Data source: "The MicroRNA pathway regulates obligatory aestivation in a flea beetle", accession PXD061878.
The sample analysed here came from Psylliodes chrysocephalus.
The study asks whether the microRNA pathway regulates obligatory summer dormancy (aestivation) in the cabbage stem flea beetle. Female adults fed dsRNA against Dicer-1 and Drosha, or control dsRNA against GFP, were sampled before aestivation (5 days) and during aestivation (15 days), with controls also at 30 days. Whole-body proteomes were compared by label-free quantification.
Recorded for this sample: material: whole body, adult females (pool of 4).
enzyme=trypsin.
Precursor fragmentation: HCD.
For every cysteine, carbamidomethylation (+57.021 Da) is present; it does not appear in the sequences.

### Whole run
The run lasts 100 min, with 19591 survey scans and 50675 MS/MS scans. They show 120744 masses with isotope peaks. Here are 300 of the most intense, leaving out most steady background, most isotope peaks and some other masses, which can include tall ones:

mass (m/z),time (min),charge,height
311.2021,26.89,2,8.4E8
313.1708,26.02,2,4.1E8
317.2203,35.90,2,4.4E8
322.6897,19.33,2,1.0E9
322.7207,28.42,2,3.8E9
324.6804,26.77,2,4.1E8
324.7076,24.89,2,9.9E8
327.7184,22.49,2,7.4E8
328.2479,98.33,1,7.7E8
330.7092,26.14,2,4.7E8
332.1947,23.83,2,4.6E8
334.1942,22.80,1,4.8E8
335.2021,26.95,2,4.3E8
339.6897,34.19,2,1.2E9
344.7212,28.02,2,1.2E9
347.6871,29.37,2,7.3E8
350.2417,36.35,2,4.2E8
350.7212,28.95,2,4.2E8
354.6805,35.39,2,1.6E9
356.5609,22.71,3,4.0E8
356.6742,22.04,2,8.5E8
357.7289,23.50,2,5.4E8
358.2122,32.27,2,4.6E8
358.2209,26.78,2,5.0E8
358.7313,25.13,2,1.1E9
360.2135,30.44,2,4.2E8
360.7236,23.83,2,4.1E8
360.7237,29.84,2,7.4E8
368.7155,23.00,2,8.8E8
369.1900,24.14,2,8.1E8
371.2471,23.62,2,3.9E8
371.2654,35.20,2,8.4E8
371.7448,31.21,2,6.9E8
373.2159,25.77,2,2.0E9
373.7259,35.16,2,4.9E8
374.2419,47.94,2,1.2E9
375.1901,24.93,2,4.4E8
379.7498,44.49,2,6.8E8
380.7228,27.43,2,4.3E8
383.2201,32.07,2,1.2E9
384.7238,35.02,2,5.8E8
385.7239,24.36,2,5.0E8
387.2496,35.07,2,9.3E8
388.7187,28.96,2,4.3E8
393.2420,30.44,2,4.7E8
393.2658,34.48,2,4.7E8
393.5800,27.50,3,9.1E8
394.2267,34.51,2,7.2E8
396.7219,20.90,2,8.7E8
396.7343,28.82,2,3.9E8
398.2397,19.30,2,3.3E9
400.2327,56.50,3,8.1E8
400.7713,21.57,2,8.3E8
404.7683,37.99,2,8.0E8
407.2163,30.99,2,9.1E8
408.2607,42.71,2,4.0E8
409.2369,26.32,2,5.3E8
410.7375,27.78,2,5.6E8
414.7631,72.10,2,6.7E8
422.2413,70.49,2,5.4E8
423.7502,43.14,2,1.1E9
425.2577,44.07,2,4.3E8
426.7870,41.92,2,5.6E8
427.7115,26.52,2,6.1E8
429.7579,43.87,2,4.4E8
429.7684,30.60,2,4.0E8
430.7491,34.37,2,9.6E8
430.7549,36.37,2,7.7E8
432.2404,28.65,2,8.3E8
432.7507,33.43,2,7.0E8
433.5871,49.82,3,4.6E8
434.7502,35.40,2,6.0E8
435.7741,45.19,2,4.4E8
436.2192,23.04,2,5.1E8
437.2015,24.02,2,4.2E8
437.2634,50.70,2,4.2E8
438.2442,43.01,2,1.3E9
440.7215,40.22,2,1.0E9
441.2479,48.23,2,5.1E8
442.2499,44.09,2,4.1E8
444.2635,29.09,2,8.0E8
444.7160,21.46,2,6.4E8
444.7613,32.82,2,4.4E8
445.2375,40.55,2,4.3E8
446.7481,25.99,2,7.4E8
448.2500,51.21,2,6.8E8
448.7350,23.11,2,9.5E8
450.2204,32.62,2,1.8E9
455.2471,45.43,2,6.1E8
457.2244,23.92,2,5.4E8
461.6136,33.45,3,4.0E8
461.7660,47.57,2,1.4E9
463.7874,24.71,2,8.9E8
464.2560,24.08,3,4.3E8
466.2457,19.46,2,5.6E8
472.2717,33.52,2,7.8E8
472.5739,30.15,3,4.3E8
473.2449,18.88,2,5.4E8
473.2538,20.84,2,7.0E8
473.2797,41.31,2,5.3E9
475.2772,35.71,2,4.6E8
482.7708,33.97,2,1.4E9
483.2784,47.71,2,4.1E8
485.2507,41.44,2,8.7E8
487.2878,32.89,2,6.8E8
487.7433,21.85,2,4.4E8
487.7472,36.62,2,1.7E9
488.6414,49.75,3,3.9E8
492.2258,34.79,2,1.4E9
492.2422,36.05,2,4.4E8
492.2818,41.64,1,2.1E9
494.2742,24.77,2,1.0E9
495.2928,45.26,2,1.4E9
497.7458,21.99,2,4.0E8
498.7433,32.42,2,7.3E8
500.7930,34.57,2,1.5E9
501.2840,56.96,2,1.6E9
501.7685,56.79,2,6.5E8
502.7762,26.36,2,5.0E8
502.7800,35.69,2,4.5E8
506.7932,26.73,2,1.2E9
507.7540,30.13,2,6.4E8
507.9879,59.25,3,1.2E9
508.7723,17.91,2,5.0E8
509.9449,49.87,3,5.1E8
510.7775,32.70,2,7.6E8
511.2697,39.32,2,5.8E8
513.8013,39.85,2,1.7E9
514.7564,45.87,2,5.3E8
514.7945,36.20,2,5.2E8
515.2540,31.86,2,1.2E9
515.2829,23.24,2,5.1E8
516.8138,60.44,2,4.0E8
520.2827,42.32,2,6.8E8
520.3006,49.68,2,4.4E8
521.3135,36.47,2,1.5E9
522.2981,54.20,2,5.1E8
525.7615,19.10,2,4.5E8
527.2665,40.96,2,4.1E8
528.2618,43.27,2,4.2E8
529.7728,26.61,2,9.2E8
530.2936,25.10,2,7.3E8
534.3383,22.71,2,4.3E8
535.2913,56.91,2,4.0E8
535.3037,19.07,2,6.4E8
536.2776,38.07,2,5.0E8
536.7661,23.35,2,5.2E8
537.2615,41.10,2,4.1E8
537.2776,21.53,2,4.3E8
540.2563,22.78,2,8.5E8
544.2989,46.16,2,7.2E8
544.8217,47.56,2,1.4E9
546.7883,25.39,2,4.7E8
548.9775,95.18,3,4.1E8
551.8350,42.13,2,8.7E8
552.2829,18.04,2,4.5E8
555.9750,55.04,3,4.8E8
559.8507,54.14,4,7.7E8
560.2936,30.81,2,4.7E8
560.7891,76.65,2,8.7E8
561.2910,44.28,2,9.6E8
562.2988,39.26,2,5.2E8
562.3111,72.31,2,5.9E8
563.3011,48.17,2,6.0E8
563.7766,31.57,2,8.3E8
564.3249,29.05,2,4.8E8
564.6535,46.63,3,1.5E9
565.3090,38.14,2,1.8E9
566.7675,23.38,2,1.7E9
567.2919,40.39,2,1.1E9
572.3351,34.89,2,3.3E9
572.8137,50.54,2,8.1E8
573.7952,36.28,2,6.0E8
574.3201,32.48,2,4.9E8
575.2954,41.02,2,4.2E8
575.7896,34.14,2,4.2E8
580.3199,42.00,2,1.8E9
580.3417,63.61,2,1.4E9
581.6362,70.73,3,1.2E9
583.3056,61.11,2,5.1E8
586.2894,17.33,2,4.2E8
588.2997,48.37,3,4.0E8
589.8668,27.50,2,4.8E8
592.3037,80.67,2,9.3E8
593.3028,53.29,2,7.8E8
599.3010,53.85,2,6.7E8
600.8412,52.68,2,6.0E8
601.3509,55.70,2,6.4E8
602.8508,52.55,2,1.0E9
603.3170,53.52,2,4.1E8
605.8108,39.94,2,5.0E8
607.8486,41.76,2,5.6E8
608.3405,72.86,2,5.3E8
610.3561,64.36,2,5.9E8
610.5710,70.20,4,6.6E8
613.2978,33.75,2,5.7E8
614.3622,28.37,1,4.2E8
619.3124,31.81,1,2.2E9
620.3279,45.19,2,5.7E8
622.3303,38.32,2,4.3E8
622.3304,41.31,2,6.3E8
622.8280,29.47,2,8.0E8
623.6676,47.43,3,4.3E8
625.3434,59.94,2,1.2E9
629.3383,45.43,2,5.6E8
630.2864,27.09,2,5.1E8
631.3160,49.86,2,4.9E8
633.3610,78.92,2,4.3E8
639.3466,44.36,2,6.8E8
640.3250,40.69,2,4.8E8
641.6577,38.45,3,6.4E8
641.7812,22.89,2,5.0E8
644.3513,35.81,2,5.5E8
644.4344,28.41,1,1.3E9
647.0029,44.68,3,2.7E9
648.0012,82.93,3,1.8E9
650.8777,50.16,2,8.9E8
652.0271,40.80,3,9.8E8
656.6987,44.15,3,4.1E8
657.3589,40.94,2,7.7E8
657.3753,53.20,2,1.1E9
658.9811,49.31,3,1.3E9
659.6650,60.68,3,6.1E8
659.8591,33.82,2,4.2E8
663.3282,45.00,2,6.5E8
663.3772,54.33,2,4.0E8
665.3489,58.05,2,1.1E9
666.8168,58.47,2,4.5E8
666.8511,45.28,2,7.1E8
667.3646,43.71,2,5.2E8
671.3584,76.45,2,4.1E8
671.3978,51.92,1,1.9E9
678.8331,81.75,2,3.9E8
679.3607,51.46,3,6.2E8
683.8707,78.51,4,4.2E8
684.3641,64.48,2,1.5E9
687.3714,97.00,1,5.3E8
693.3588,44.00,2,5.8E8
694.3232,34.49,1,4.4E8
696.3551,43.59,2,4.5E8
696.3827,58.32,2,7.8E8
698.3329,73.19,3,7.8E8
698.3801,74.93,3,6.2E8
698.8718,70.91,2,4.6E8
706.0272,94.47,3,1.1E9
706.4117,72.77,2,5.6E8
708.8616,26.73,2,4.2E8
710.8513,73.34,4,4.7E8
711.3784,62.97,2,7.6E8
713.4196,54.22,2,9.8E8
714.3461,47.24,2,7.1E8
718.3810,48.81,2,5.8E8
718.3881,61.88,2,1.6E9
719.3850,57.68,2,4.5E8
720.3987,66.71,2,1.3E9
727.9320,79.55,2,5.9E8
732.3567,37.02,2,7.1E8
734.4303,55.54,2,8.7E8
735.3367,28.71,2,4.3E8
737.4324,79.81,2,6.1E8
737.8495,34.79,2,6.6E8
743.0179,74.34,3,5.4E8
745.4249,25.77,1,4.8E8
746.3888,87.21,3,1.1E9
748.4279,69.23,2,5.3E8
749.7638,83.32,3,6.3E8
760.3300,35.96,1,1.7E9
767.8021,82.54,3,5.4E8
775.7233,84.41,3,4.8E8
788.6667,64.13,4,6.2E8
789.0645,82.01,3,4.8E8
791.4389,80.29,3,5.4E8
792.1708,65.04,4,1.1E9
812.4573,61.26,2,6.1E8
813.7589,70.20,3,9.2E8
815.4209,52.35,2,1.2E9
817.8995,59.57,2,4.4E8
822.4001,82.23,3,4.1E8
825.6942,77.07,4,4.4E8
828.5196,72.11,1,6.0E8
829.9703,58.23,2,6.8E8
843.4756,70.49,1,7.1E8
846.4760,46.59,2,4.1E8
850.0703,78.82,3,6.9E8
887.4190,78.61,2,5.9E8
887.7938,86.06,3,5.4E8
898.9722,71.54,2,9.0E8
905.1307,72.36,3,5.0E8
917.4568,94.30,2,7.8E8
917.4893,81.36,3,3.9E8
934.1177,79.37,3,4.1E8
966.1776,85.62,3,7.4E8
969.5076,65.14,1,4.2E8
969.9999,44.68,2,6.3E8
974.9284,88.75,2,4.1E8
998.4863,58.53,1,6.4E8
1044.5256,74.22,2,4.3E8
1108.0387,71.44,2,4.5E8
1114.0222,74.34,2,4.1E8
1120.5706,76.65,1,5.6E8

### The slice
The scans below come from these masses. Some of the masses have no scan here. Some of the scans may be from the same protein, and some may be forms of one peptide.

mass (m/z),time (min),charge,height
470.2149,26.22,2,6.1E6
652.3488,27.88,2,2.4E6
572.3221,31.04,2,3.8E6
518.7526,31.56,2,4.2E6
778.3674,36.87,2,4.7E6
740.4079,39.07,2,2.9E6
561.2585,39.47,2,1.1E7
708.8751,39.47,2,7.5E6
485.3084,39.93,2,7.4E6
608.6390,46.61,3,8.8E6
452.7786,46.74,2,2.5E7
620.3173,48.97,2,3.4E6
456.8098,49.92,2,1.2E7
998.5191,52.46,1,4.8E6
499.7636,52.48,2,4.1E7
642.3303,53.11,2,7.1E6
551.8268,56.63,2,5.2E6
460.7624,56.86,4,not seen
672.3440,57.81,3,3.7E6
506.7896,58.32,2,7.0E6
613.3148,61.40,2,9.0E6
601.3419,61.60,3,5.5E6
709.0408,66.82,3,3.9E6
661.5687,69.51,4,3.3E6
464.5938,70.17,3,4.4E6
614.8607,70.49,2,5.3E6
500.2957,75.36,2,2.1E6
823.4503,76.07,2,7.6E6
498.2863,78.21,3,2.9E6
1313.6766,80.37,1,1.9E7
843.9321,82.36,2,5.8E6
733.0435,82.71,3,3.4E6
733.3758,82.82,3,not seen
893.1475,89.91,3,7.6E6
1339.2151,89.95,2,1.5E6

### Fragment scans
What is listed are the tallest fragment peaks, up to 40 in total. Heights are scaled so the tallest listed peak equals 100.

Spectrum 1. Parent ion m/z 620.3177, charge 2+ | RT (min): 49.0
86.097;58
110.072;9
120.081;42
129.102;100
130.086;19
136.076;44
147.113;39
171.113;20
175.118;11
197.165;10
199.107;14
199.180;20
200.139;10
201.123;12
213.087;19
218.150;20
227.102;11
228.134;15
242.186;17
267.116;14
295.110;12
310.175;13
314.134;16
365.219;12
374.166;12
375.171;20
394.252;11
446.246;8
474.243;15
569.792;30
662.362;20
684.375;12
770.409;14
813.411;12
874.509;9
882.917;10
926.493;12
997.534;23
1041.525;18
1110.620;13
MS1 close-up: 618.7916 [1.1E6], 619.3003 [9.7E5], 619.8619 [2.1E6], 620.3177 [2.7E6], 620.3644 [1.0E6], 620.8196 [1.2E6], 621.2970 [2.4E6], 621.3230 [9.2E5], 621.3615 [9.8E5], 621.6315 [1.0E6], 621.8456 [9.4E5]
Ranked matches:
#1 TPDLEFGGIYK - very strong
Annotation:
147.113 y1
310.175 y2
684.375 y6
813.411 y7
926.493 y8
1041.525 y9
569.792 y10(2+)
199.107 b2
314.134 b3
129.102 y1-H2O
130.086 y1-NH3
171.113 a2
213.087 int(PD)
228.134 int(GGI)
86.097 Imm-L/I
120.081 Imm-F
136.076 Imm-Y

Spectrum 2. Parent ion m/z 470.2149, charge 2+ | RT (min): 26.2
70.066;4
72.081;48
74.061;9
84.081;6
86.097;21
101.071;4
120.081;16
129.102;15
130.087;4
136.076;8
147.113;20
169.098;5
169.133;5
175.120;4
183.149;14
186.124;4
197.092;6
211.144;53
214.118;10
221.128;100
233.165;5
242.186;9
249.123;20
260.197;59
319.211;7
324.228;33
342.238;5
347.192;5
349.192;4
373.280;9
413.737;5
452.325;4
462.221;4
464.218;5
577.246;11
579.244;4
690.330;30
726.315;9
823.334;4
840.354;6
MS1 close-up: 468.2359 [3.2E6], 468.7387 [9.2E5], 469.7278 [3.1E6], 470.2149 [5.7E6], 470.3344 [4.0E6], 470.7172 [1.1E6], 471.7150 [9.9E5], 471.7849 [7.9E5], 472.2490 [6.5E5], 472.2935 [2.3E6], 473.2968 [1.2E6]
Ranked matches:
#1 VNFDDAMK - very strong
Annotation:
147.113 y1
349.192 y3
464.218 y4
579.244 y5
726.315 y6
840.354 y7
214.118 b2
129.102 y1-H2O
130.087 y1-NH3
823.334 y7-NH3
197.092 b2-NH3
186.124 a2
72.081 Imm-V
84.081 Imm-K-NH3
120.081 Imm-F

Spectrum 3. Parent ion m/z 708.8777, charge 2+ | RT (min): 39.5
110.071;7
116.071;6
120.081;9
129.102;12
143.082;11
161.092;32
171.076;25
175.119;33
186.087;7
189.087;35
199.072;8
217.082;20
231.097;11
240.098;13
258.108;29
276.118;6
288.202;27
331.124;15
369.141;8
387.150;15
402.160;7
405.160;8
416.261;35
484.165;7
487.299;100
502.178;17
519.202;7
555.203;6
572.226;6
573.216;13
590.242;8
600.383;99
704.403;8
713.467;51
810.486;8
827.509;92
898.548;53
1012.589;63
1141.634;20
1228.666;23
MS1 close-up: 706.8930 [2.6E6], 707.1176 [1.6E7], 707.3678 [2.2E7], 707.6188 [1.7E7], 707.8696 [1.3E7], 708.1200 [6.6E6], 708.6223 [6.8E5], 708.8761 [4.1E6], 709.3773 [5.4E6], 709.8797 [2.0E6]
Ranked matches:
#1 TSSENANLLAQLR - very strong
Annotation:
175.119 y1
288.202 y2
416.261 y3
487.299 y4
600.383 y5
713.467 y6
827.509 y7
898.548 y8
1012.589 y9
1141.634 y10
1228.666 y11
189.087 b2
276.118 b3
405.160 b4
519.202 b5
590.242 b6
810.486 y7-NH3
171.076 b2-H2O
258.108 b3-H2O
387.150 b4-H2O
502.178 b5-NH3
572.226 b6-H2O
573.216 b6-NH3
161.092 a2
186.087 int(NA)
199.072 int(SE-H2O)
217.082 int(SE)
331.124 int(SEN)
402.160 int(SENA)

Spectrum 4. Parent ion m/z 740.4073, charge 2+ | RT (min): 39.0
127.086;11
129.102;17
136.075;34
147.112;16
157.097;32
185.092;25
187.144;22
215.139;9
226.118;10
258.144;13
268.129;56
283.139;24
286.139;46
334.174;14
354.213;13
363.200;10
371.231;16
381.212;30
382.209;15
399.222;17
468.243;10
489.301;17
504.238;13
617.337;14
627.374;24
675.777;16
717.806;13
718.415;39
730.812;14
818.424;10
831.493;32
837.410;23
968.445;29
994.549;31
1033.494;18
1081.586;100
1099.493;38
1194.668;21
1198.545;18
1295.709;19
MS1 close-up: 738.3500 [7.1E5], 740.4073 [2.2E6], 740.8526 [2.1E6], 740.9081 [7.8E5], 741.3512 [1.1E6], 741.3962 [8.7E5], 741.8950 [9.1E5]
Ranked matches:
#1 SPTISYITQTQIK - very strong
Annotation:
147.112 y1
489.301 y4
831.493 y7
994.549 y8
1081.586 y9
1194.668 y10
1295.709 y11
185.092 b2
286.139 b3
399.222 b4
129.102 y1-H2O
371.231 y3-NH3
268.129 b3-H2O
381.212 b4-H2O
468.243 b5-H2O
157.097 a2
258.144 a3
187.144 int(TI-CO)
215.139 int(TI)
136.075 Imm-Y
Probably co-isolated: GPQVMMGYLNNEK (2+, m/z 740.85): b3 283.139, b4 382.209, y4 504.238, y7 837.410, y8 968.445, y9 1099.493

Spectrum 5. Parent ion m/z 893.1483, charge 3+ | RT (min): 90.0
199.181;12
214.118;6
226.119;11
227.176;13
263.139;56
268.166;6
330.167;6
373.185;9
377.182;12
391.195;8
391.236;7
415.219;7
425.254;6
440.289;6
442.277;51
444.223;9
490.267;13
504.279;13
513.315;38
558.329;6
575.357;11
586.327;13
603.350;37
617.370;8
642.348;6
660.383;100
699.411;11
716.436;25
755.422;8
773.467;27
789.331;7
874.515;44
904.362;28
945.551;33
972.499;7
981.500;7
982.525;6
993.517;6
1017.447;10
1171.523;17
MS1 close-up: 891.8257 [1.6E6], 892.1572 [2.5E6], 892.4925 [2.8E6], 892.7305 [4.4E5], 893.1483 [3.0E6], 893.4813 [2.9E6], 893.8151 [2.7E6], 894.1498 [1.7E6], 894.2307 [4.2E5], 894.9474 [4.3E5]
Ranked matches:
#1 LIVNYIPQFATEDDLATIFAPIGR - strong
Annotation:
442.277 y4
513.315 y5
660.383 y6
773.467 y7
874.515 y8
945.551 y9
981.500 y18(2+)
227.176 b2
440.289 b4
603.350 b5
716.436 b6
425.254 y4-NH3
972.499 y18-H2O(2+)
586.327 b5-NH3
699.411 b6-NH3
199.181 a2
575.357 a5
214.118 int(VN)
226.119 int(PQ)
268.166 int(PIG)
373.185 int(PQF)
377.182 int(VNY)
391.195 int(NYI)
444.223 int(PQFA)
490.267 int(IVNY)

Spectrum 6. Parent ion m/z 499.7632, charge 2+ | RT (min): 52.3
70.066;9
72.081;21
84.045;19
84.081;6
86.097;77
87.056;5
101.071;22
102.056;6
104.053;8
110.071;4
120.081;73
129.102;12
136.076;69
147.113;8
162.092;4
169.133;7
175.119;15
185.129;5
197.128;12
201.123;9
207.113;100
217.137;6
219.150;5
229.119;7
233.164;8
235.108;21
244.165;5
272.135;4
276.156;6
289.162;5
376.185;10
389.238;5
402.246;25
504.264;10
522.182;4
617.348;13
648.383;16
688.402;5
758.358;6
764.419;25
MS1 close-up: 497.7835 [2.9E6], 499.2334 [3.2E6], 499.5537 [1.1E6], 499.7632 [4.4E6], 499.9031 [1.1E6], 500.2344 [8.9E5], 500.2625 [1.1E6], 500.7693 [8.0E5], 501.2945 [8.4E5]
Ranked matches:
#1 SFFIDIEK - very strong
Annotation:
147.113 y1
276.156 y2
389.238 y3
504.264 y4
617.348 y5
764.419 y6
235.108 b2
129.102 y1-H2O
207.113 a2
201.123 int(ID-CO)
229.119 int(ID)
376.185 int(FID)
84.045 Imm-E-H2O
84.081 Imm-K-NH3
86.097 Imm-L/I
102.056 Imm-E
120.081 Imm-F

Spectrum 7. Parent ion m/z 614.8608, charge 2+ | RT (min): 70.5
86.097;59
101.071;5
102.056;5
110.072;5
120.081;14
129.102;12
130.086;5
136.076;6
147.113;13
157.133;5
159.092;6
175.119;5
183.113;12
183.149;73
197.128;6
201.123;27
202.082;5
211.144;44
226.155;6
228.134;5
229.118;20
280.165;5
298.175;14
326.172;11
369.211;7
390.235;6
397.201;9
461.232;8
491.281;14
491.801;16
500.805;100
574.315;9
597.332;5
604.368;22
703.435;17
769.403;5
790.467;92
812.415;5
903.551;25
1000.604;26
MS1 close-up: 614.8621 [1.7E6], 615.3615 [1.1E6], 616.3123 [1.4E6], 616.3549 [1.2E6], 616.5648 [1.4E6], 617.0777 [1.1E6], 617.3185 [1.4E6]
Ranked matches:
#1 LDPLSVLTSGVK - very strong
Annotation:
147.113 y1
390.235 y4
491.281 y5
604.368 y6
703.435 y7
790.467 y8
903.551 y9
1000.604 y10
500.805 y10(2+)
229.118 b2
326.172 b3
129.102 y1-H2O
130.086 y1-NH3
491.801 y10-H2O(2+)
201.123 a2
298.175 a3
183.149 int(PL-CO)
211.144 int(PL)
86.097 Imm-L/I

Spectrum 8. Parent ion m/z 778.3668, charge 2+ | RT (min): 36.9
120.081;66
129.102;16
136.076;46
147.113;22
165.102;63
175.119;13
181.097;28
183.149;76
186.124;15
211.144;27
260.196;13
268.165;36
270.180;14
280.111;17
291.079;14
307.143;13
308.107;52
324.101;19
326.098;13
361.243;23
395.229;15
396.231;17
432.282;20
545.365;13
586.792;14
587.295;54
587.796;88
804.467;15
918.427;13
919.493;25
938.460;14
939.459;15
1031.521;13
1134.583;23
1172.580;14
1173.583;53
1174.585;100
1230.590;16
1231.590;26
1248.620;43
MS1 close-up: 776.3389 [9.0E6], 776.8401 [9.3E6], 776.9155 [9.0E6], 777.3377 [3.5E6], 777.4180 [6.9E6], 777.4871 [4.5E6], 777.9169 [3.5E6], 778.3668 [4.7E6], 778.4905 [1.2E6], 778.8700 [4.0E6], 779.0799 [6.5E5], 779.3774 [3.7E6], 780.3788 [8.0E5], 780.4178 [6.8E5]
Ranked matches:
#1 FCNSQDMQLATLK - very strong
Annotation:
147.113 y1
260.196 y2
361.243 y3
432.282 y4
545.365 y5
804.467 y7
919.493 y8
1134.583 y10
1248.620 y11
308.107 b2
129.102 y1-H2O
1231.590 y11-NH3
280.111 a2
120.081 Imm-F

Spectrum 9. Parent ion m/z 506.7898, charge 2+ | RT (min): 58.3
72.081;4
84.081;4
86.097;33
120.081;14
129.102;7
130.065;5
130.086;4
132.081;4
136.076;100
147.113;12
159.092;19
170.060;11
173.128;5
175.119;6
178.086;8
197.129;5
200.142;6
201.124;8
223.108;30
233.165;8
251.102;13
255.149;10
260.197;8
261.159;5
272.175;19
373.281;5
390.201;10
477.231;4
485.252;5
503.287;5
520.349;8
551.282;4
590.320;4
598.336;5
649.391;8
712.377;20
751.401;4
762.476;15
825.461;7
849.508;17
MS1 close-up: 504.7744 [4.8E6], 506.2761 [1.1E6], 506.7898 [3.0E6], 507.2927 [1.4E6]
Ranked matches:
#1 YSLEFLIK - very strong
Annotation:
147.113 y1
260.197 y2
373.281 y3
520.349 y4
649.391 y5
762.476 y6
849.508 y7
251.102 b2
129.102 y1-H2O
130.086 y1-NH3
223.108 a2
173.128 int(SL-CO)
201.124 int(SL)
233.165 int(FL-CO)
261.159 int(FL)
390.201 int(LEF)
477.231 int(SLEF)
503.287 int(LEFL)
84.081 Imm-K-NH3
86.097 Imm-L/I
120.081 Imm-F
136.076 Imm-Y

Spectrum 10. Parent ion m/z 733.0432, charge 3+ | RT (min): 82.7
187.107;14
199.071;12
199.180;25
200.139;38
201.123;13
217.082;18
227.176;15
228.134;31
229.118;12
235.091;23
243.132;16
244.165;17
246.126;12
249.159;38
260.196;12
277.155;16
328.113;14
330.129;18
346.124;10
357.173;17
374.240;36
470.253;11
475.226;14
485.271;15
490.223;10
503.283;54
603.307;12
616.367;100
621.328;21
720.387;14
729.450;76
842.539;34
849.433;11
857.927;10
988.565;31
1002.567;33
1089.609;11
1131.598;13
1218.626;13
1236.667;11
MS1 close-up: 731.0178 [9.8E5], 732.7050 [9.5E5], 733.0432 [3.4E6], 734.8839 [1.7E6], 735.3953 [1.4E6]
Ranked matches:
#1 IYGSSIVEESECLILENLK at M+1 - very strong
Annotation:
260.196 y2
374.240 y3
503.283 y4
616.367 y5
729.450 y6
842.539 y7
1002.567 y8
1131.598 y9
1218.626 y10
277.155 b2
621.328 b6
720.387 b7
849.433 b8
485.271 y4-H2O
490.223 b5-H2O
603.307 b6-H2O
249.159 a2
199.071 int(ES-H2O)
199.180 int(LI-CO)
200.139 int(NL-CO)
201.123 int(SI)
217.082 int(ES)
227.176 int(LI)
228.134 int(NL)
229.118 int(VE)
243.132 int(LE)
328.113 int(EES-H2O)
346.124 int(EES)

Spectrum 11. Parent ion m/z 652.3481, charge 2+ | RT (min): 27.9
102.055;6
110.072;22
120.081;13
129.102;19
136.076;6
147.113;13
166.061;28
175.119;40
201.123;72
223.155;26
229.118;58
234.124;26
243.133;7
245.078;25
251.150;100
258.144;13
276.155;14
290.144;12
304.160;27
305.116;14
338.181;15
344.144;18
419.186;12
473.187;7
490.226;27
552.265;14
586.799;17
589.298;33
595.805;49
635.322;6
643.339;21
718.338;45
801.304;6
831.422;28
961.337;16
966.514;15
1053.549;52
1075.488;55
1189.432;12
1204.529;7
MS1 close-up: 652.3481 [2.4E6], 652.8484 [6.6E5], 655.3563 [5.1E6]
Ranked matches:
#1 LHSTSILFEEK - very strong
Annotation:
147.113 y1
276.155 y2
552.265 y4
966.514 y8
1053.549 y9
595.805 y10(2+)
251.150 b2
338.181 b3
129.102 y1-H2O
258.144 y2-H2O
586.799 y10-H2O(2+)
223.155 a2
643.339 precursor-H2O(2+)
102.055 Imm-E
110.072 Imm-H
120.081 Imm-F

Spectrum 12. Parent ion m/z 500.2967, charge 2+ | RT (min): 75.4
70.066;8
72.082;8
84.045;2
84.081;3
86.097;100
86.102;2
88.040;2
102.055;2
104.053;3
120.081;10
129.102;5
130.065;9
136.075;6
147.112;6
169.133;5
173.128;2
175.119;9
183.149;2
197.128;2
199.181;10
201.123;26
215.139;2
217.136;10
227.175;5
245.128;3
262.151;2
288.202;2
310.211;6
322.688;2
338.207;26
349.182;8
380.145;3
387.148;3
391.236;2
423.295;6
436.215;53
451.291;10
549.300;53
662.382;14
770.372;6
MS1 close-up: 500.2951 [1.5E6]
Ranked matches:
#1 (pyro)-QLLLLSSSR - very strong
Annotation:
175.119 y1
262.151 y2
349.182 y3
436.215 y4
549.300 y5
662.382 y6
338.207 b3
451.291 b4
322.688 y6-H2O(2+)
84.045 a1
197.128 a2
310.211 a3
423.295 a4
173.128 int(LS-CO)
199.181 int(LL-CO)
201.123 int(LS)
227.175 int(LL)
86.097 Imm-L/I

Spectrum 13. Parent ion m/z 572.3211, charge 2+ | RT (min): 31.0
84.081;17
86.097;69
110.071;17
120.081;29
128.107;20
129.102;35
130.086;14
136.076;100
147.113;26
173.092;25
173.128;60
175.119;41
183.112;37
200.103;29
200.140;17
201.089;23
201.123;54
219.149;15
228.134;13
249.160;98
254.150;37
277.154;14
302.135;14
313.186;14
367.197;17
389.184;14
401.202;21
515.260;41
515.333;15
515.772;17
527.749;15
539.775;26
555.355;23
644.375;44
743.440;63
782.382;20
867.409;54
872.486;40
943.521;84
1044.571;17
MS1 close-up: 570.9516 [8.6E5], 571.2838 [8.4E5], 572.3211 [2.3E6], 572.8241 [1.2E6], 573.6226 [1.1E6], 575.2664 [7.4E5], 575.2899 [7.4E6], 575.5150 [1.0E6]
Ranked matches:
#1 VTAEVELQVR - very strong
Annotation:
175.119 y1
515.333 y4
644.375 y5
743.440 y6
872.486 y7
943.521 y8
1044.571 y9
201.123 b2
401.202 b4
183.112 b2-H2O
254.150 b3-H2O
173.128 a2
173.092 int(TA)
200.140 int(QV-CO)
201.089 int(AE)
228.134 int(QV)
302.135 int(TAE)
86.097 Imm-L/I

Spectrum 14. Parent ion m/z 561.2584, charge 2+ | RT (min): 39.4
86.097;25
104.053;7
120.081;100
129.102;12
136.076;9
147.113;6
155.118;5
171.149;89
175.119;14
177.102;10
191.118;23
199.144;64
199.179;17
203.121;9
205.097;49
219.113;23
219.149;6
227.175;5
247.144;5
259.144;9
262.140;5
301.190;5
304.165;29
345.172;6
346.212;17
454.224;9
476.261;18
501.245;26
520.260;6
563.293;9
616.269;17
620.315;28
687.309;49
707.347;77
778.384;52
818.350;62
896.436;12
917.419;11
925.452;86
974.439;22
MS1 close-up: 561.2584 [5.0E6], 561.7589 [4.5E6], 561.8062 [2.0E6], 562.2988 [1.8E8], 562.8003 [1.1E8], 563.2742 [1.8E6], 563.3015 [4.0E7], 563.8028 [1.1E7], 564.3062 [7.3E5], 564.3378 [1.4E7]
Ranked matches:
#1 FGVMADYYR - very strong
Annotation:
175.119 y1
501.245 y3
616.269 y4
687.309 y5
818.350 y6
917.419 y7
974.439 y8
205.097 b2
304.165 b3
177.102 a2
104.053 Imm-M
120.081 Imm-F
136.076 Imm-Y

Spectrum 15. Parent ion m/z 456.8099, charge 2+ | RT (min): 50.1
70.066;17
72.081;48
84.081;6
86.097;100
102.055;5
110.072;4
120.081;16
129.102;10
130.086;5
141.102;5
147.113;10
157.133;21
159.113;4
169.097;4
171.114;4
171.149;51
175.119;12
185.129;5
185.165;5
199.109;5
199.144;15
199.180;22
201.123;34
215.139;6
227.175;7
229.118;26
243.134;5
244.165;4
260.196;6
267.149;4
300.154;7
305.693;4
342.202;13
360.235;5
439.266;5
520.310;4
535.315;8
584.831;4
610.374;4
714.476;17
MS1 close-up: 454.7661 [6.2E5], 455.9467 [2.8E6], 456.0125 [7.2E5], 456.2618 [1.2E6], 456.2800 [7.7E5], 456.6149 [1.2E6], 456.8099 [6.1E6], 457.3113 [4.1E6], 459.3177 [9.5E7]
Ranked matches:
#1 VVLEVILK - strong
Annotation:
147.113 y1
260.196 y2
714.476 y6
199.144 b2
129.102 y1-H2O
130.086 y1-NH3
171.149 a2
199.180 int(IL-CO)
201.123 int(EV-CO)
215.139 int(LE-CO)
227.175 int(IL)
229.118 int(EV)
243.134 int(LE)
342.202 int(VLE)
72.081 Imm-V
84.081 Imm-K-NH3
86.097 Imm-L/I
102.055 Imm-E

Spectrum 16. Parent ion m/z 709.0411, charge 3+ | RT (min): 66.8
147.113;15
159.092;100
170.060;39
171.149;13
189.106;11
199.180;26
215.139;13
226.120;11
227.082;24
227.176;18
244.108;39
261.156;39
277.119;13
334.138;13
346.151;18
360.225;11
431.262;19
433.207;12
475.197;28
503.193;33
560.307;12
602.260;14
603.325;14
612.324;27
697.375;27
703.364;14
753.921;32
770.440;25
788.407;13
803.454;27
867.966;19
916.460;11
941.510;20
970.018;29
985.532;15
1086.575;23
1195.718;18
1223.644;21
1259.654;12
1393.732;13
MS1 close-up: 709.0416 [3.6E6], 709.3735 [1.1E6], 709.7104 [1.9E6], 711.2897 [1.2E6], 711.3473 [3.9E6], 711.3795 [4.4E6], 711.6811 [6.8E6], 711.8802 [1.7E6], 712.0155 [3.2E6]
Ranked matches:
#1 WGFEVIGIHTTNPLEAVNK - very strong
Annotation:
147.113 y1
261.156 y2
360.225 y3
431.262 y4
560.307 y5
770.440 y7
985.532 y9
1086.575 y10
1223.644 y11
612.324 y11(2+)
1393.732 y13
697.375 y13(2+)
753.921 y14(2+)
803.454 y15(2+)
867.966 y16(2+)
941.510 y17(2+)
970.018 y18(2+)
244.108 b2
603.325 y11-H2O(2+)
703.364 precursor-NH3(3+)
277.119 int(FE)
334.138 int(GFE)
433.207 int(GFEV)
159.092 Imm-W

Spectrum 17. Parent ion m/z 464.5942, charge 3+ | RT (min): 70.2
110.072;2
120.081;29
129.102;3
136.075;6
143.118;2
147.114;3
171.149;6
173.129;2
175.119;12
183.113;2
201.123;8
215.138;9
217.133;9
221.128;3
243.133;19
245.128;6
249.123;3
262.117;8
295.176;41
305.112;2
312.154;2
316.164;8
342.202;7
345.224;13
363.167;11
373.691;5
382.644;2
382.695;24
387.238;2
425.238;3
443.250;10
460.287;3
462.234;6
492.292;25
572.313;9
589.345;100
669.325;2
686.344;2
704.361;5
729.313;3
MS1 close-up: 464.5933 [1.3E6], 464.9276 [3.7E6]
Ranked matches:
#1 LEVTFNVPFAVR - very strong
Annotation:
175.119 y1
345.224 y3
492.292 y4
589.345 y5
295.176 y5(2+)
243.133 b2
342.202 b3
443.250 b4
704.361 b6
425.238 b4-H2O
572.313 b5-H2O
686.344 b6-H2O
215.138 a2
173.129 int(VT-CO)
183.113 int(VT-H2O)
201.123 int(VT)
217.133 int(PF-CO)
221.128 int(TF-CO)
245.128 int(PF)
249.123 int(TF)
262.117 int(FN)
316.164 int(PFA)
363.167 int(TFN)
462.234 int(VTFN)
120.081 Imm-F

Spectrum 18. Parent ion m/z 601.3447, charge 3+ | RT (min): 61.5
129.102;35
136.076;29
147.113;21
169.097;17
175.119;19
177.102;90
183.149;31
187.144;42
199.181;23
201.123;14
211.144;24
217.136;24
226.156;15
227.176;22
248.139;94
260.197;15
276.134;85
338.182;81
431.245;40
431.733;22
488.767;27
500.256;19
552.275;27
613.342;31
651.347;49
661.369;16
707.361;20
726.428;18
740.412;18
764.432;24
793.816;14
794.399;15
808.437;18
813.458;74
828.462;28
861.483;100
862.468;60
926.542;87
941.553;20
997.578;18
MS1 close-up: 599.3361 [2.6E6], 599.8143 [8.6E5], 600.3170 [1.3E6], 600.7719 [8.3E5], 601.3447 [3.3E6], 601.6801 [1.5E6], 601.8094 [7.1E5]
Ranked matches:
#1 PKPTVTGFLPLVVDYR - very strong
Annotation:
175.119 y1
338.182 y2
552.275 y4
651.347 y5
764.432 y6
861.483 y7
431.245 y7(2+)
740.412 y13(2+)
226.156 b2
828.462 b8
941.553 b9
136.076 Imm-Y

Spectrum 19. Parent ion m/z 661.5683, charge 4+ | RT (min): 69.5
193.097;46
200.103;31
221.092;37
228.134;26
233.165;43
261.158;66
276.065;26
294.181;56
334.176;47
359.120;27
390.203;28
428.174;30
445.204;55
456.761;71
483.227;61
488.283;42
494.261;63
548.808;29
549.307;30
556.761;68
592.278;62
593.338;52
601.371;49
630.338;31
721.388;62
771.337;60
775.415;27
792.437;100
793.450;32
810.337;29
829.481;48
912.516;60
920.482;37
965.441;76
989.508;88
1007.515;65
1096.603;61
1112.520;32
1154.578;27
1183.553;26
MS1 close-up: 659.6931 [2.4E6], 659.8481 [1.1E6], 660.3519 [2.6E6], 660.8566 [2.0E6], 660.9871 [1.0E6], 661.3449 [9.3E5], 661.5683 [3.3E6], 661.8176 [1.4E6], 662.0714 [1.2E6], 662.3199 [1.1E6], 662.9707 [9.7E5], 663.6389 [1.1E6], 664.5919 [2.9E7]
Ranked matches:
#1 VHGHEYLEFAQDDICDLLNLNK - strong
Annotation:
261.158 y2
488.283 y4
601.371 y5
829.481 y7
989.508 y8
965.441 b8
483.227 b8(2+)
1112.520 b9
556.761 b9(2+)
1183.553 b10
592.278 b10(2+)
771.337 b13(2+)
359.120 int(QDD)
390.203 int(LEF)

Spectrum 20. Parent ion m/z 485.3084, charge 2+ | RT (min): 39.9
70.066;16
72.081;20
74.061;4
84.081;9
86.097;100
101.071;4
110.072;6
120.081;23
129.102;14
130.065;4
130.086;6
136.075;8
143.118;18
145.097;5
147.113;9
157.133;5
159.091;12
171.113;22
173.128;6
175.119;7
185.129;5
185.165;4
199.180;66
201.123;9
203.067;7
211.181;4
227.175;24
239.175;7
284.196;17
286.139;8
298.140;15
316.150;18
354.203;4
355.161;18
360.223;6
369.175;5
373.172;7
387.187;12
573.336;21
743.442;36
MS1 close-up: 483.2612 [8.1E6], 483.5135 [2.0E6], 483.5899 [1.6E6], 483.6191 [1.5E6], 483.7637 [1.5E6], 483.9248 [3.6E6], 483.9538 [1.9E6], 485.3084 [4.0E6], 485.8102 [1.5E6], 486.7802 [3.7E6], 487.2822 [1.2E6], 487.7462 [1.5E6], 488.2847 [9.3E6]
Ranked matches:
#1 LLGIGGVNVK - very strong
Annotation:
147.113 y1
360.223 y3
573.336 y6
743.442 y8
227.175 b2
284.196 b3
129.102 y1-H2O
130.086 y1-NH3
199.180 a2
143.118 int(LG-CO)
171.113 int(LG)
72.081 Imm-V
84.081 Imm-K-NH3
86.097 Imm-L/I

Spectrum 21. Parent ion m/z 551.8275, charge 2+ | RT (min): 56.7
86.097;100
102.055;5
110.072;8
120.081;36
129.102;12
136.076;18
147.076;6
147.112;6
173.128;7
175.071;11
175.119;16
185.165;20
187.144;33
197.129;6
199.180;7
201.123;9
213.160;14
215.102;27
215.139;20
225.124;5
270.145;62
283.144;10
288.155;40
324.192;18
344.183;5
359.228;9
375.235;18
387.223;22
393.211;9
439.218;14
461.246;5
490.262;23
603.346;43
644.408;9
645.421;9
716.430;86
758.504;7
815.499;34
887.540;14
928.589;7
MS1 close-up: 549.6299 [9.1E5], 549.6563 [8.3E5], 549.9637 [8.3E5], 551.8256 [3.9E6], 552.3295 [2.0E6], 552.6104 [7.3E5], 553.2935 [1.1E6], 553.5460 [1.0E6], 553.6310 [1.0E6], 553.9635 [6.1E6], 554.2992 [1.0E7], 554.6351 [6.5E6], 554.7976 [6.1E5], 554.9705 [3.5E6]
Ranked matches:
#1 SSLVILDLSR - very strong
Annotation:
175.119 y1
375.235 y3
490.262 y4
603.346 y5
716.430 y6
815.499 y7
928.589 y8
175.071 b2
288.155 b3
387.223 b4
270.145 b3-H2O
147.076 a2
359.228 a4
173.128 int(SL-CO)
185.165 int(LV-CO)
201.123 int(SL)
213.160 int(LV)
86.097 Imm-L/I

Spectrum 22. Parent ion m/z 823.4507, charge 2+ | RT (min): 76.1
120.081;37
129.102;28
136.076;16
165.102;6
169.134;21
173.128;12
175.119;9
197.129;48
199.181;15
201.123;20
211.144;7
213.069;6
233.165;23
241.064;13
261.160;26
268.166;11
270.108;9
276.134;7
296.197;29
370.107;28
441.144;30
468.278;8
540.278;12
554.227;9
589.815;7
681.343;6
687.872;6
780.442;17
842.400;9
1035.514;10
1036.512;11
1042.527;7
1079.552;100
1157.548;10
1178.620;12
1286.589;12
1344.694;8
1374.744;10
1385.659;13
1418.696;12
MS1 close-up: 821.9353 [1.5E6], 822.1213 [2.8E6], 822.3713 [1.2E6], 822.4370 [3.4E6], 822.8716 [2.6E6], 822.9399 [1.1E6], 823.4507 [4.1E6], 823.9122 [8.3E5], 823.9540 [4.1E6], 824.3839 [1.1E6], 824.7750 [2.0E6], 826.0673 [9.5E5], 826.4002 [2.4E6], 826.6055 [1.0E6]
Ranked matches:
#1 SLAPVVPSDFPFTIR - strong
Annotation:
175.119 y1
780.442 y6
1079.552 y9
540.278 y9(2+)
1178.620 y10
589.815 y10(2+)
1374.744 y12
687.872 y12(2+)
201.123 b2
468.278 b5
173.128 a2
268.166 int(APV)
296.197 int(PVV)
120.081 Imm-F

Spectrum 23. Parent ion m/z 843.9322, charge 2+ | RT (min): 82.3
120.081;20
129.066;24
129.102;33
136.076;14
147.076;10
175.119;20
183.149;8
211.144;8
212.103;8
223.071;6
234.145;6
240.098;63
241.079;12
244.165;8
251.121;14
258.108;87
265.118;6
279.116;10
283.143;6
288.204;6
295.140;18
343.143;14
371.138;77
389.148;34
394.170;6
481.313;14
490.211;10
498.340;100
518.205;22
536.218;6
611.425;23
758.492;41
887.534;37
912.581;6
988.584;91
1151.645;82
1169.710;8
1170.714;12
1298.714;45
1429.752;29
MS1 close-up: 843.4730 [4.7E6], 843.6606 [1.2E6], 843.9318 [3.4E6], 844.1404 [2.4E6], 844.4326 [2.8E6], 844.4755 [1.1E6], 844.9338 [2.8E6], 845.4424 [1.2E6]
Ranked matches:
#1 EQMFYTEFIPLLR - very strong
Annotation:
175.119 y1
288.204 y2
498.340 y4
611.425 y5
758.492 y6
887.534 y7
988.584 y8
1151.645 y9
1298.714 y10
1429.752 y11
258.108 b2
389.148 b3
536.218 b4
481.313 y4-NH3
240.098 b2-H2O
241.079 b2-NH3
371.138 b3-H2O
518.205 b4-H2O
183.149 int(IP-CO)
211.144 int(IP)
251.121 int(MF-CO)
265.118 int(YT)
279.116 int(MF)
120.081 Imm-F
136.076 Imm-Y

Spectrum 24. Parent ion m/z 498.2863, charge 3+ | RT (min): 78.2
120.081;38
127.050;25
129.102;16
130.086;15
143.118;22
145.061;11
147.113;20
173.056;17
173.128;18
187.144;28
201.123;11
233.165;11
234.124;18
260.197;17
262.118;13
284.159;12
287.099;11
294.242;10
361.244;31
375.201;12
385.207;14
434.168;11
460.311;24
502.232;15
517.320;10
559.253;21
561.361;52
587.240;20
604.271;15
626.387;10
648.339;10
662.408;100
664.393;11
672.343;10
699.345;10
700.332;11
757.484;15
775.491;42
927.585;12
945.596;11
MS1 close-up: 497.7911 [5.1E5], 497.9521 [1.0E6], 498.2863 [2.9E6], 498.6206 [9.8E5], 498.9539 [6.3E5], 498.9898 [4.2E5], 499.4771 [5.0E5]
Ranked matches:
#1 GDNFLGILTTVTIK at M+1 - very strong
Annotation:
147.113 y1
260.197 y2
361.244 y3
460.311 y4
561.361 y5
662.408 y6
775.491 y7
945.596 y9
173.056 b2
287.099 b3
434.168 b4
604.271 b6
129.102 y1-H2O
130.086 y1-NH3
757.484 y7-H2O
927.585 y9-H2O
699.345 b7-H2O
700.332 b7-NH3
145.061 a2
173.128 int(TV-CO)
201.123 int(TV)
234.124 int(NF-CO)
262.118 int(NF)
375.201 int(NFL)
120.081 Imm-F

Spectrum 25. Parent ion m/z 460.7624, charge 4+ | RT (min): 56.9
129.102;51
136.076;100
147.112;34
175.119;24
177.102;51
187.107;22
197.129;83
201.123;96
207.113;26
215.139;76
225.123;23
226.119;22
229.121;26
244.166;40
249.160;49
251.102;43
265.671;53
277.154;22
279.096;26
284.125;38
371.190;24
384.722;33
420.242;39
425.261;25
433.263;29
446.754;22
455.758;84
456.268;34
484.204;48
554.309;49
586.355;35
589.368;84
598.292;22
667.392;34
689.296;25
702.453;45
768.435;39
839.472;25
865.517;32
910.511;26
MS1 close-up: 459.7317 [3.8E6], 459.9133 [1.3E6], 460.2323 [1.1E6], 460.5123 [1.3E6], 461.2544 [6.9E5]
Ranked matches:
#1 LKDVFEELYISLNKK at M+1 - moderate
Annotation:
147.112 y1
589.368 y5
197.129 y5(3+)
702.453 y6
865.517 y7
433.263 y7(2+)
129.102 y1-H2O
136.076 Imm-Y

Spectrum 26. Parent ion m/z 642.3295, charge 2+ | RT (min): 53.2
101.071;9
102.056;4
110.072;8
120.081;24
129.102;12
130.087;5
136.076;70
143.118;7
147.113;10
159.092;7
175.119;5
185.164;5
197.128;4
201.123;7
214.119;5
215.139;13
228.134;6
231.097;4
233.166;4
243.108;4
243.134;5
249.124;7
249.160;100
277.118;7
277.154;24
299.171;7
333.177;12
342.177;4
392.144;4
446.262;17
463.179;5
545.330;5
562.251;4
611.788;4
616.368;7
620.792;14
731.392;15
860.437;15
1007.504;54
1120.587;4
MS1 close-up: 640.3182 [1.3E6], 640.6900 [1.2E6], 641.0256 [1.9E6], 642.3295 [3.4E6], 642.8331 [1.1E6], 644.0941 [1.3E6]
Ranked matches:
#1 YIFEDAVLGEK - very strong
Annotation:
147.113 y1
333.177 y3
446.262 y4
545.330 y5
616.368 y6
731.392 y7
860.437 y8
1007.504 y9
1120.587 y10
277.154 b2
129.102 y1-H2O
130.087 y1-NH3
249.160 a2
249.124 int(FE-CO)
277.118 int(FE)
392.144 int(FED)
463.179 int(FEDA)
102.056 Imm-E
120.081 Imm-F
136.076 Imm-Y

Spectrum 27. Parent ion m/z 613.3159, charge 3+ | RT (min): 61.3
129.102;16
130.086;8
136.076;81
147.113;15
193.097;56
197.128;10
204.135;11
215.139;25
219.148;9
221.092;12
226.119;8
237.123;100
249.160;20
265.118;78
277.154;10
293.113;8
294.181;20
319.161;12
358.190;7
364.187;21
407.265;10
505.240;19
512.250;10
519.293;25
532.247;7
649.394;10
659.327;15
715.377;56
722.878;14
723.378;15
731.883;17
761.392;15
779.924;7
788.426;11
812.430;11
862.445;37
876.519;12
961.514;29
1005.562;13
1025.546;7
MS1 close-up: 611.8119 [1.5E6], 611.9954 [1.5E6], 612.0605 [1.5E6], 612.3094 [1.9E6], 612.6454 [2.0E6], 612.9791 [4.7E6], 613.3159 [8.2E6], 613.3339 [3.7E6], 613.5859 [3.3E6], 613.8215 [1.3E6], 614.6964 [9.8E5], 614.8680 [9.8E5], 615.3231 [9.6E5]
Ranked matches:
#1 EIYLYENVFNEFKK at M+2 - moderate
Annotation:
147.113 y1
812.430 y6
1025.546 y8
659.327 y10(2+)
129.102 y1-H2O
130.086 y1-NH3
215.139 a2
136.076 Imm-Y

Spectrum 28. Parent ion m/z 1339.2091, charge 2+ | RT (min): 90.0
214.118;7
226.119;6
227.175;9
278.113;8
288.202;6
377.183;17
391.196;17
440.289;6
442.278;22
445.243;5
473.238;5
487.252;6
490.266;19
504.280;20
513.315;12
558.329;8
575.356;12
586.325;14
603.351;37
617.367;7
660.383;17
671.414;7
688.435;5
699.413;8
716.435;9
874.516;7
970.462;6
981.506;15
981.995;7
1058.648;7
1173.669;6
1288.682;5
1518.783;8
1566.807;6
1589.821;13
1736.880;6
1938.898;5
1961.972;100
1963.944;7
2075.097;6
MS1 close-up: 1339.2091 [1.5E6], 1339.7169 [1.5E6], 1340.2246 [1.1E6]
The same neutral mass as scan 5, at another charge and at about the same time. The peaks in common include scan 5's b4, b5, b6, y4, y5, y6, y8 and y18(2+).
Ranked matches:
#1 LIVNYIPQFATEDDLATIFAPIGR - strong
Annotation:
442.278 y4
513.315 y5
660.383 y6
874.516 y8
1058.648 y10
1173.669 y11
1288.682 y12
1518.783 y14
1589.821 y15
1736.880 y16
1961.972 y18
981.506 y18(2+)
2075.097 y19
227.175 b2
440.289 b4
603.351 b5
716.435 b6
586.325 b5-NH3
699.413 b6-NH3
575.356 a5
214.118 int(VN)
226.119 int(PQ)
278.113 int(NY)
377.183 int(VNY)
391.196 int(NYI)
490.266 int(IVNY)

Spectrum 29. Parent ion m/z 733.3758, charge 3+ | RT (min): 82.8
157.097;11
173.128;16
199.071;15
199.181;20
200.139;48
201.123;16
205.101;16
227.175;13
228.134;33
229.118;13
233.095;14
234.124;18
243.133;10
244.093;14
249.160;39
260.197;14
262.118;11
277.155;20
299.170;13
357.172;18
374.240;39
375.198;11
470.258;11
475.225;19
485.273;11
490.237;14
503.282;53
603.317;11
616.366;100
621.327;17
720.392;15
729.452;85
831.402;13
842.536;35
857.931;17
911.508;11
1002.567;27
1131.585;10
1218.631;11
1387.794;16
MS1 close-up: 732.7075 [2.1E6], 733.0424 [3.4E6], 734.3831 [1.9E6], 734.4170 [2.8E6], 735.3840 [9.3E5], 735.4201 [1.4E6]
Ranked matches:
#1 IYGSSIVEESECLILENLK at M+2 - very strong
Annotation:
260.197 y2
374.240 y3
503.282 y4
616.366 y5
729.452 y6
842.536 y7
1002.567 y8
1218.631 y10
277.155 b2
621.327 b6
720.392 b7
485.273 y4-H2O
603.317 b6-H2O
249.160 a2
173.128 int(SI-CO)
199.181 int(LI-CO)
200.139 int(NL-CO)
201.123 int(SI)
227.175 int(LI)
228.134 int(NL)
229.118 int(VE)
243.133 int(LE)
244.093 int(EN)
470.258 int(ILEN)

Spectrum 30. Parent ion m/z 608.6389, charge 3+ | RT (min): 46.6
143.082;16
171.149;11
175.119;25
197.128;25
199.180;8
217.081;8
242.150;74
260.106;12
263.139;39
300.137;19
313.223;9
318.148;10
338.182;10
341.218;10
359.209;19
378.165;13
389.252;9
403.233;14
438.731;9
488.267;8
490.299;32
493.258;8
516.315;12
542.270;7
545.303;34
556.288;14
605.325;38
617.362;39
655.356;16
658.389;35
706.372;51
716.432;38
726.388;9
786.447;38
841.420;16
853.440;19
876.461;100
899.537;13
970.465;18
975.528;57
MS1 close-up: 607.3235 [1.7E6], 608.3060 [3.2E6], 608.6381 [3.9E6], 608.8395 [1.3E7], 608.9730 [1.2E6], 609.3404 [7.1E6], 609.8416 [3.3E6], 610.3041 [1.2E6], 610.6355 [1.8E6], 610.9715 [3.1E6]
Ranked matches:
#1 ISHFAVADEFTDTTLR at M+1 - very strong
Annotation:
175.119 y1
389.252 y3
490.299 y4
605.325 y5
706.372 y6
853.440 y7
338.182 b3
556.288 b5
655.356 b6
726.388 b7
841.420 b8
970.465 b9
242.150 int(AVA)
378.165 int(EFT)

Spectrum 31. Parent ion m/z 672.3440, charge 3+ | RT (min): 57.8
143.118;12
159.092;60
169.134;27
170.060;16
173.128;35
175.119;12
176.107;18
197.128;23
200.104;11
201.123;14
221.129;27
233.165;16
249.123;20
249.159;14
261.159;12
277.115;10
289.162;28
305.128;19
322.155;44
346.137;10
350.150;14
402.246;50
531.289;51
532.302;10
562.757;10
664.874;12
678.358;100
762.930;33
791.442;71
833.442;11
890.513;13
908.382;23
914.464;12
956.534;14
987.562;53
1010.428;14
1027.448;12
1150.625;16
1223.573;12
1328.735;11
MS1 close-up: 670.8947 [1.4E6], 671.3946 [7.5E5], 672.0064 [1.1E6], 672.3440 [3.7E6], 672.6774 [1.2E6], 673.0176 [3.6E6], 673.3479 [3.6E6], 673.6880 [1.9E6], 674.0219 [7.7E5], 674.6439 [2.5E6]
Ranked matches:
#1 WYEQEKYPVIFEIGGR at M+1 - very strong
Annotation:
175.119 y1
289.162 y3
402.246 y4
531.289 y5
678.358 y6
791.442 y7
890.513 y8
987.562 y9
1150.625 y10
914.464 y15(2+)
350.150 b2
1027.448 b7
562.757 b8(2+)
1223.573 b9
1010.428 b7-NH3
322.155 a2
169.134 int(PV-CO)
197.128 int(PV)
233.165 int(IF-CO)
261.159 int(IF)
159.092 Imm-W

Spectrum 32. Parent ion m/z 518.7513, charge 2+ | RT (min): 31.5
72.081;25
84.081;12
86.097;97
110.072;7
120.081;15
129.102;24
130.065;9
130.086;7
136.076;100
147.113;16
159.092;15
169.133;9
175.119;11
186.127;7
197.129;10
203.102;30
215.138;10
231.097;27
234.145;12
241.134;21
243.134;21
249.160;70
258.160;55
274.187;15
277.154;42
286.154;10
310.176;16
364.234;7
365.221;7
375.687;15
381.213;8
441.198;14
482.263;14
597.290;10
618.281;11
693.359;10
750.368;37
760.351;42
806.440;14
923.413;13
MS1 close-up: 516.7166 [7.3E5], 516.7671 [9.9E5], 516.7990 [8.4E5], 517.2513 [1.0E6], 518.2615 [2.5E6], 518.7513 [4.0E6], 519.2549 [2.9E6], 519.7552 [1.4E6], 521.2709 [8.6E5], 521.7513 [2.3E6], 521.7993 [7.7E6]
Ranked matches:
#1 LYYDTFSK - very strong
Annotation:
147.113 y1
234.145 y2
381.213 y3
482.263 y4
597.290 y5
760.351 y6
923.413 y7
277.154 b2
129.102 y1-H2O
130.086 y1-NH3
249.160 a2
84.081 Imm-K-NH3
86.097 Imm-L/I
120.081 Imm-F
136.076 Imm-Y

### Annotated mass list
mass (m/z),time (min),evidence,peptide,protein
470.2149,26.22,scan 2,VNFDDAMK,C-type lectin domain-containing protein (A0A9P0CPE6)
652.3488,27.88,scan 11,LHSTSILFEEK,CHK kinase-like domain-containing protein (A0A9P0G7F9)
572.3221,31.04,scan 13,VTAEVELQVR,Ig-like domain-containing protein (A0A9P0GG05)
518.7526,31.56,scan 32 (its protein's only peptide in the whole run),LYYDTFSK,CHK kinase-like domain-containing protein (A0A9P0CNM3) (rests on one peptide)
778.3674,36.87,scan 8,FCNSQDMQLATLK,C-type lectin domain-containing protein (A0A9P0CPE6)
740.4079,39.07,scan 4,SPTISYITQTQIK,Ig-like domain-containing protein (A0A9P0GG05)
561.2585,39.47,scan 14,FGVMADYYR,CHK kinase-like domain-containing protein (A0A9P0G7F9)
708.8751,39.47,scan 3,TSSENANLLAQLR,C-type lectin domain-containing protein (A0A9P0CPE6)
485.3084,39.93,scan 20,LLGIGGVNVK,polyribonucleotide nucleotidyltransferase (A0A9P0D3R5)
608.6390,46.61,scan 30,ISHFAVADEFTDTTLR at M+1,Ig-like domain-containing protein (A0A9P0GG05)
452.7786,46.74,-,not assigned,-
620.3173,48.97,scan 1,TPDLEFGGIYK,polyribonucleotide nucleotidyltransferase (A0A9P0D3R5)
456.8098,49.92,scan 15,VVLEVILK,CHK kinase-like domain-containing protein (A0A9P0G7F9)
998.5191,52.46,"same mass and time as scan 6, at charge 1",SFFIDIEK,C-type lectin domain-containing protein (A0A9P0CPE6)
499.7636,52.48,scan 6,SFFIDIEK,C-type lectin domain-containing protein (A0A9P0CPE6)
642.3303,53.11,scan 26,YIFEDAVLGEK,CHK kinase-like domain-containing protein (A0A9P0G7F9)
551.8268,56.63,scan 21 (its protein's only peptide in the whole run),SSLVILDLSR,Chaoptin (A0A9P0GKM0) (rests on one peptide)
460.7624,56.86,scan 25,LKDVFEELYISLNKK at M+1 (uncertain),"CHK kinase-like domain-containing protein (A0A9P0G7F9), if the peptide is right"
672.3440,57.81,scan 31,WYEQEKYPVIFEIGGR at M+1,Apolipoprotein D (A0A9P0CYY9)
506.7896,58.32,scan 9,YSLEFLIK,Uncharacterized protein (A0A9P0CKP9)
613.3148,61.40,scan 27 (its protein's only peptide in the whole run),EIYLYENVFNEFKK at M+2 (uncertain),"CHK kinase-like domain-containing protein (A0A9P0CNM3), if the peptide is right (rests on one peptide)"
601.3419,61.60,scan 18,PKPTVTGFLPLVVDYR,polyribonucleotide nucleotidyltransferase (A0A9P0D3R5)
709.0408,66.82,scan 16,WGFEVIGIHTTNPLEAVNK,dipeptidase E (A0A9P0GC91)
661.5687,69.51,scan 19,VHGHEYLEFAQDDICDLLNLNK,dipeptidase E (A0A9P0GC91)
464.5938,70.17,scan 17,LEVTFNVPFAVR,Apolipoprotein D (A0A9P0CYY9)
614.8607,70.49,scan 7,LDPLSVLTSGVK,polyribonucleotide nucleotidyltransferase (A0A9P0D3R5)
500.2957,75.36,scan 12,(pyro)-QLLLLSSSR,dipeptidase E (A0A9P0GC91)
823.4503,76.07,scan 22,SLAPVVPSDFPFTIR,polyribonucleotide nucleotidyltransferase (A0A9P0D3R5)
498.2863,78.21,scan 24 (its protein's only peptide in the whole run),GDNFLGILTTVTIK at M+1,CHK kinase-like domain-containing protein (A0A9P0CNM3) (rests on one peptide)
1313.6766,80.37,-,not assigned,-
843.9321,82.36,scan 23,EQMFYTEFIPLLR,CHK kinase-like domain-containing protein (A0A9P0G7F9)
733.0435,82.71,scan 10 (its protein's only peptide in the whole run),IYGSSIVEESECLILENLK at M+1,CHK kinase-like domain-containing protein (A0A9P0CNM3) (rests on one peptide)
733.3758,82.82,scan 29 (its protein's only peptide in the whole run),IYGSSIVEESECLILENLK at M+2,CHK kinase-like domain-containing protein (A0A9P0CNM3) (rests on one peptide)
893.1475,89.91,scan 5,LIVNYIPQFATEDDLATIFAPIGR,Uncharacterized protein (A0A9P0CKP9)
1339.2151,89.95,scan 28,LIVNYIPQFATEDDLATIFAPIGR,Uncharacterized protein (A0A9P0CKP9)

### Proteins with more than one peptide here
- Scans 1, 7, 18, 20 and 22: 5 peptides of polyribonucleotide nucleotidyltransferase (PSYICH_LOCUS13330, A0A9P0D3R5). These scans cover residues 81-96, 401-412, 450-464, 613-622 and 666-676 of its 750 residues.
- Scans 2, 3, 6 and 8: 4 peptides of C-type lectin domain-containing protein (PSYICH_LOCUS6975, A0A9P0CPE6). These scans cover residues 38-79 of its 175 residues.
- Scans 4, 13 and 30: 3 peptides of Ig-like domain-containing protein (PSYICH_LOCUS9488, A0A9P0GG05). These scans cover residues 23-35, 122-131 and 273-288 of its 363 residues.
- Scans 5, 9 and 28: 2 peptides of Uncharacterized protein (PSYICH_LOCUS4754, A0A9P0CKP9). These scans cover residues 51-74 and 288-295 of its 470 residues.
- Scans 10, 24, 29 and 32: 3 peptides of CHK kinase-like domain-containing protein (PSYICH_LOCUS3372, A0A9P0CNM3). These scans cover residues 36-49, 111-129 and 309-316 of its 408 residues. Scan 27 may belong here too.
- Scans 11, 14, 15, 23 and 26: 5 peptides of CHK kinase-like domain-containing protein (PSYICH_LOCUS396, A0A9P0G7F9). These scans cover residues 8-15, 197-205, 245-257, 313-323 and 523-533 of its 569 residues. Scan 25 may belong here too.
- Scans 12, 16 and 19: 3 peptides of dipeptidase E (PSYICH_LOCUS7391, A0A9P0GC91). These scans cover residues 18-48 and 76-94 of its 253 residues.
- Scans 17 and 31: 2 peptides of Apolipoprotein D (PSYICH_LOCUS11303, A0A9P0CYY9). These scans cover residues 43-58 and 102-113 of its 183 residues.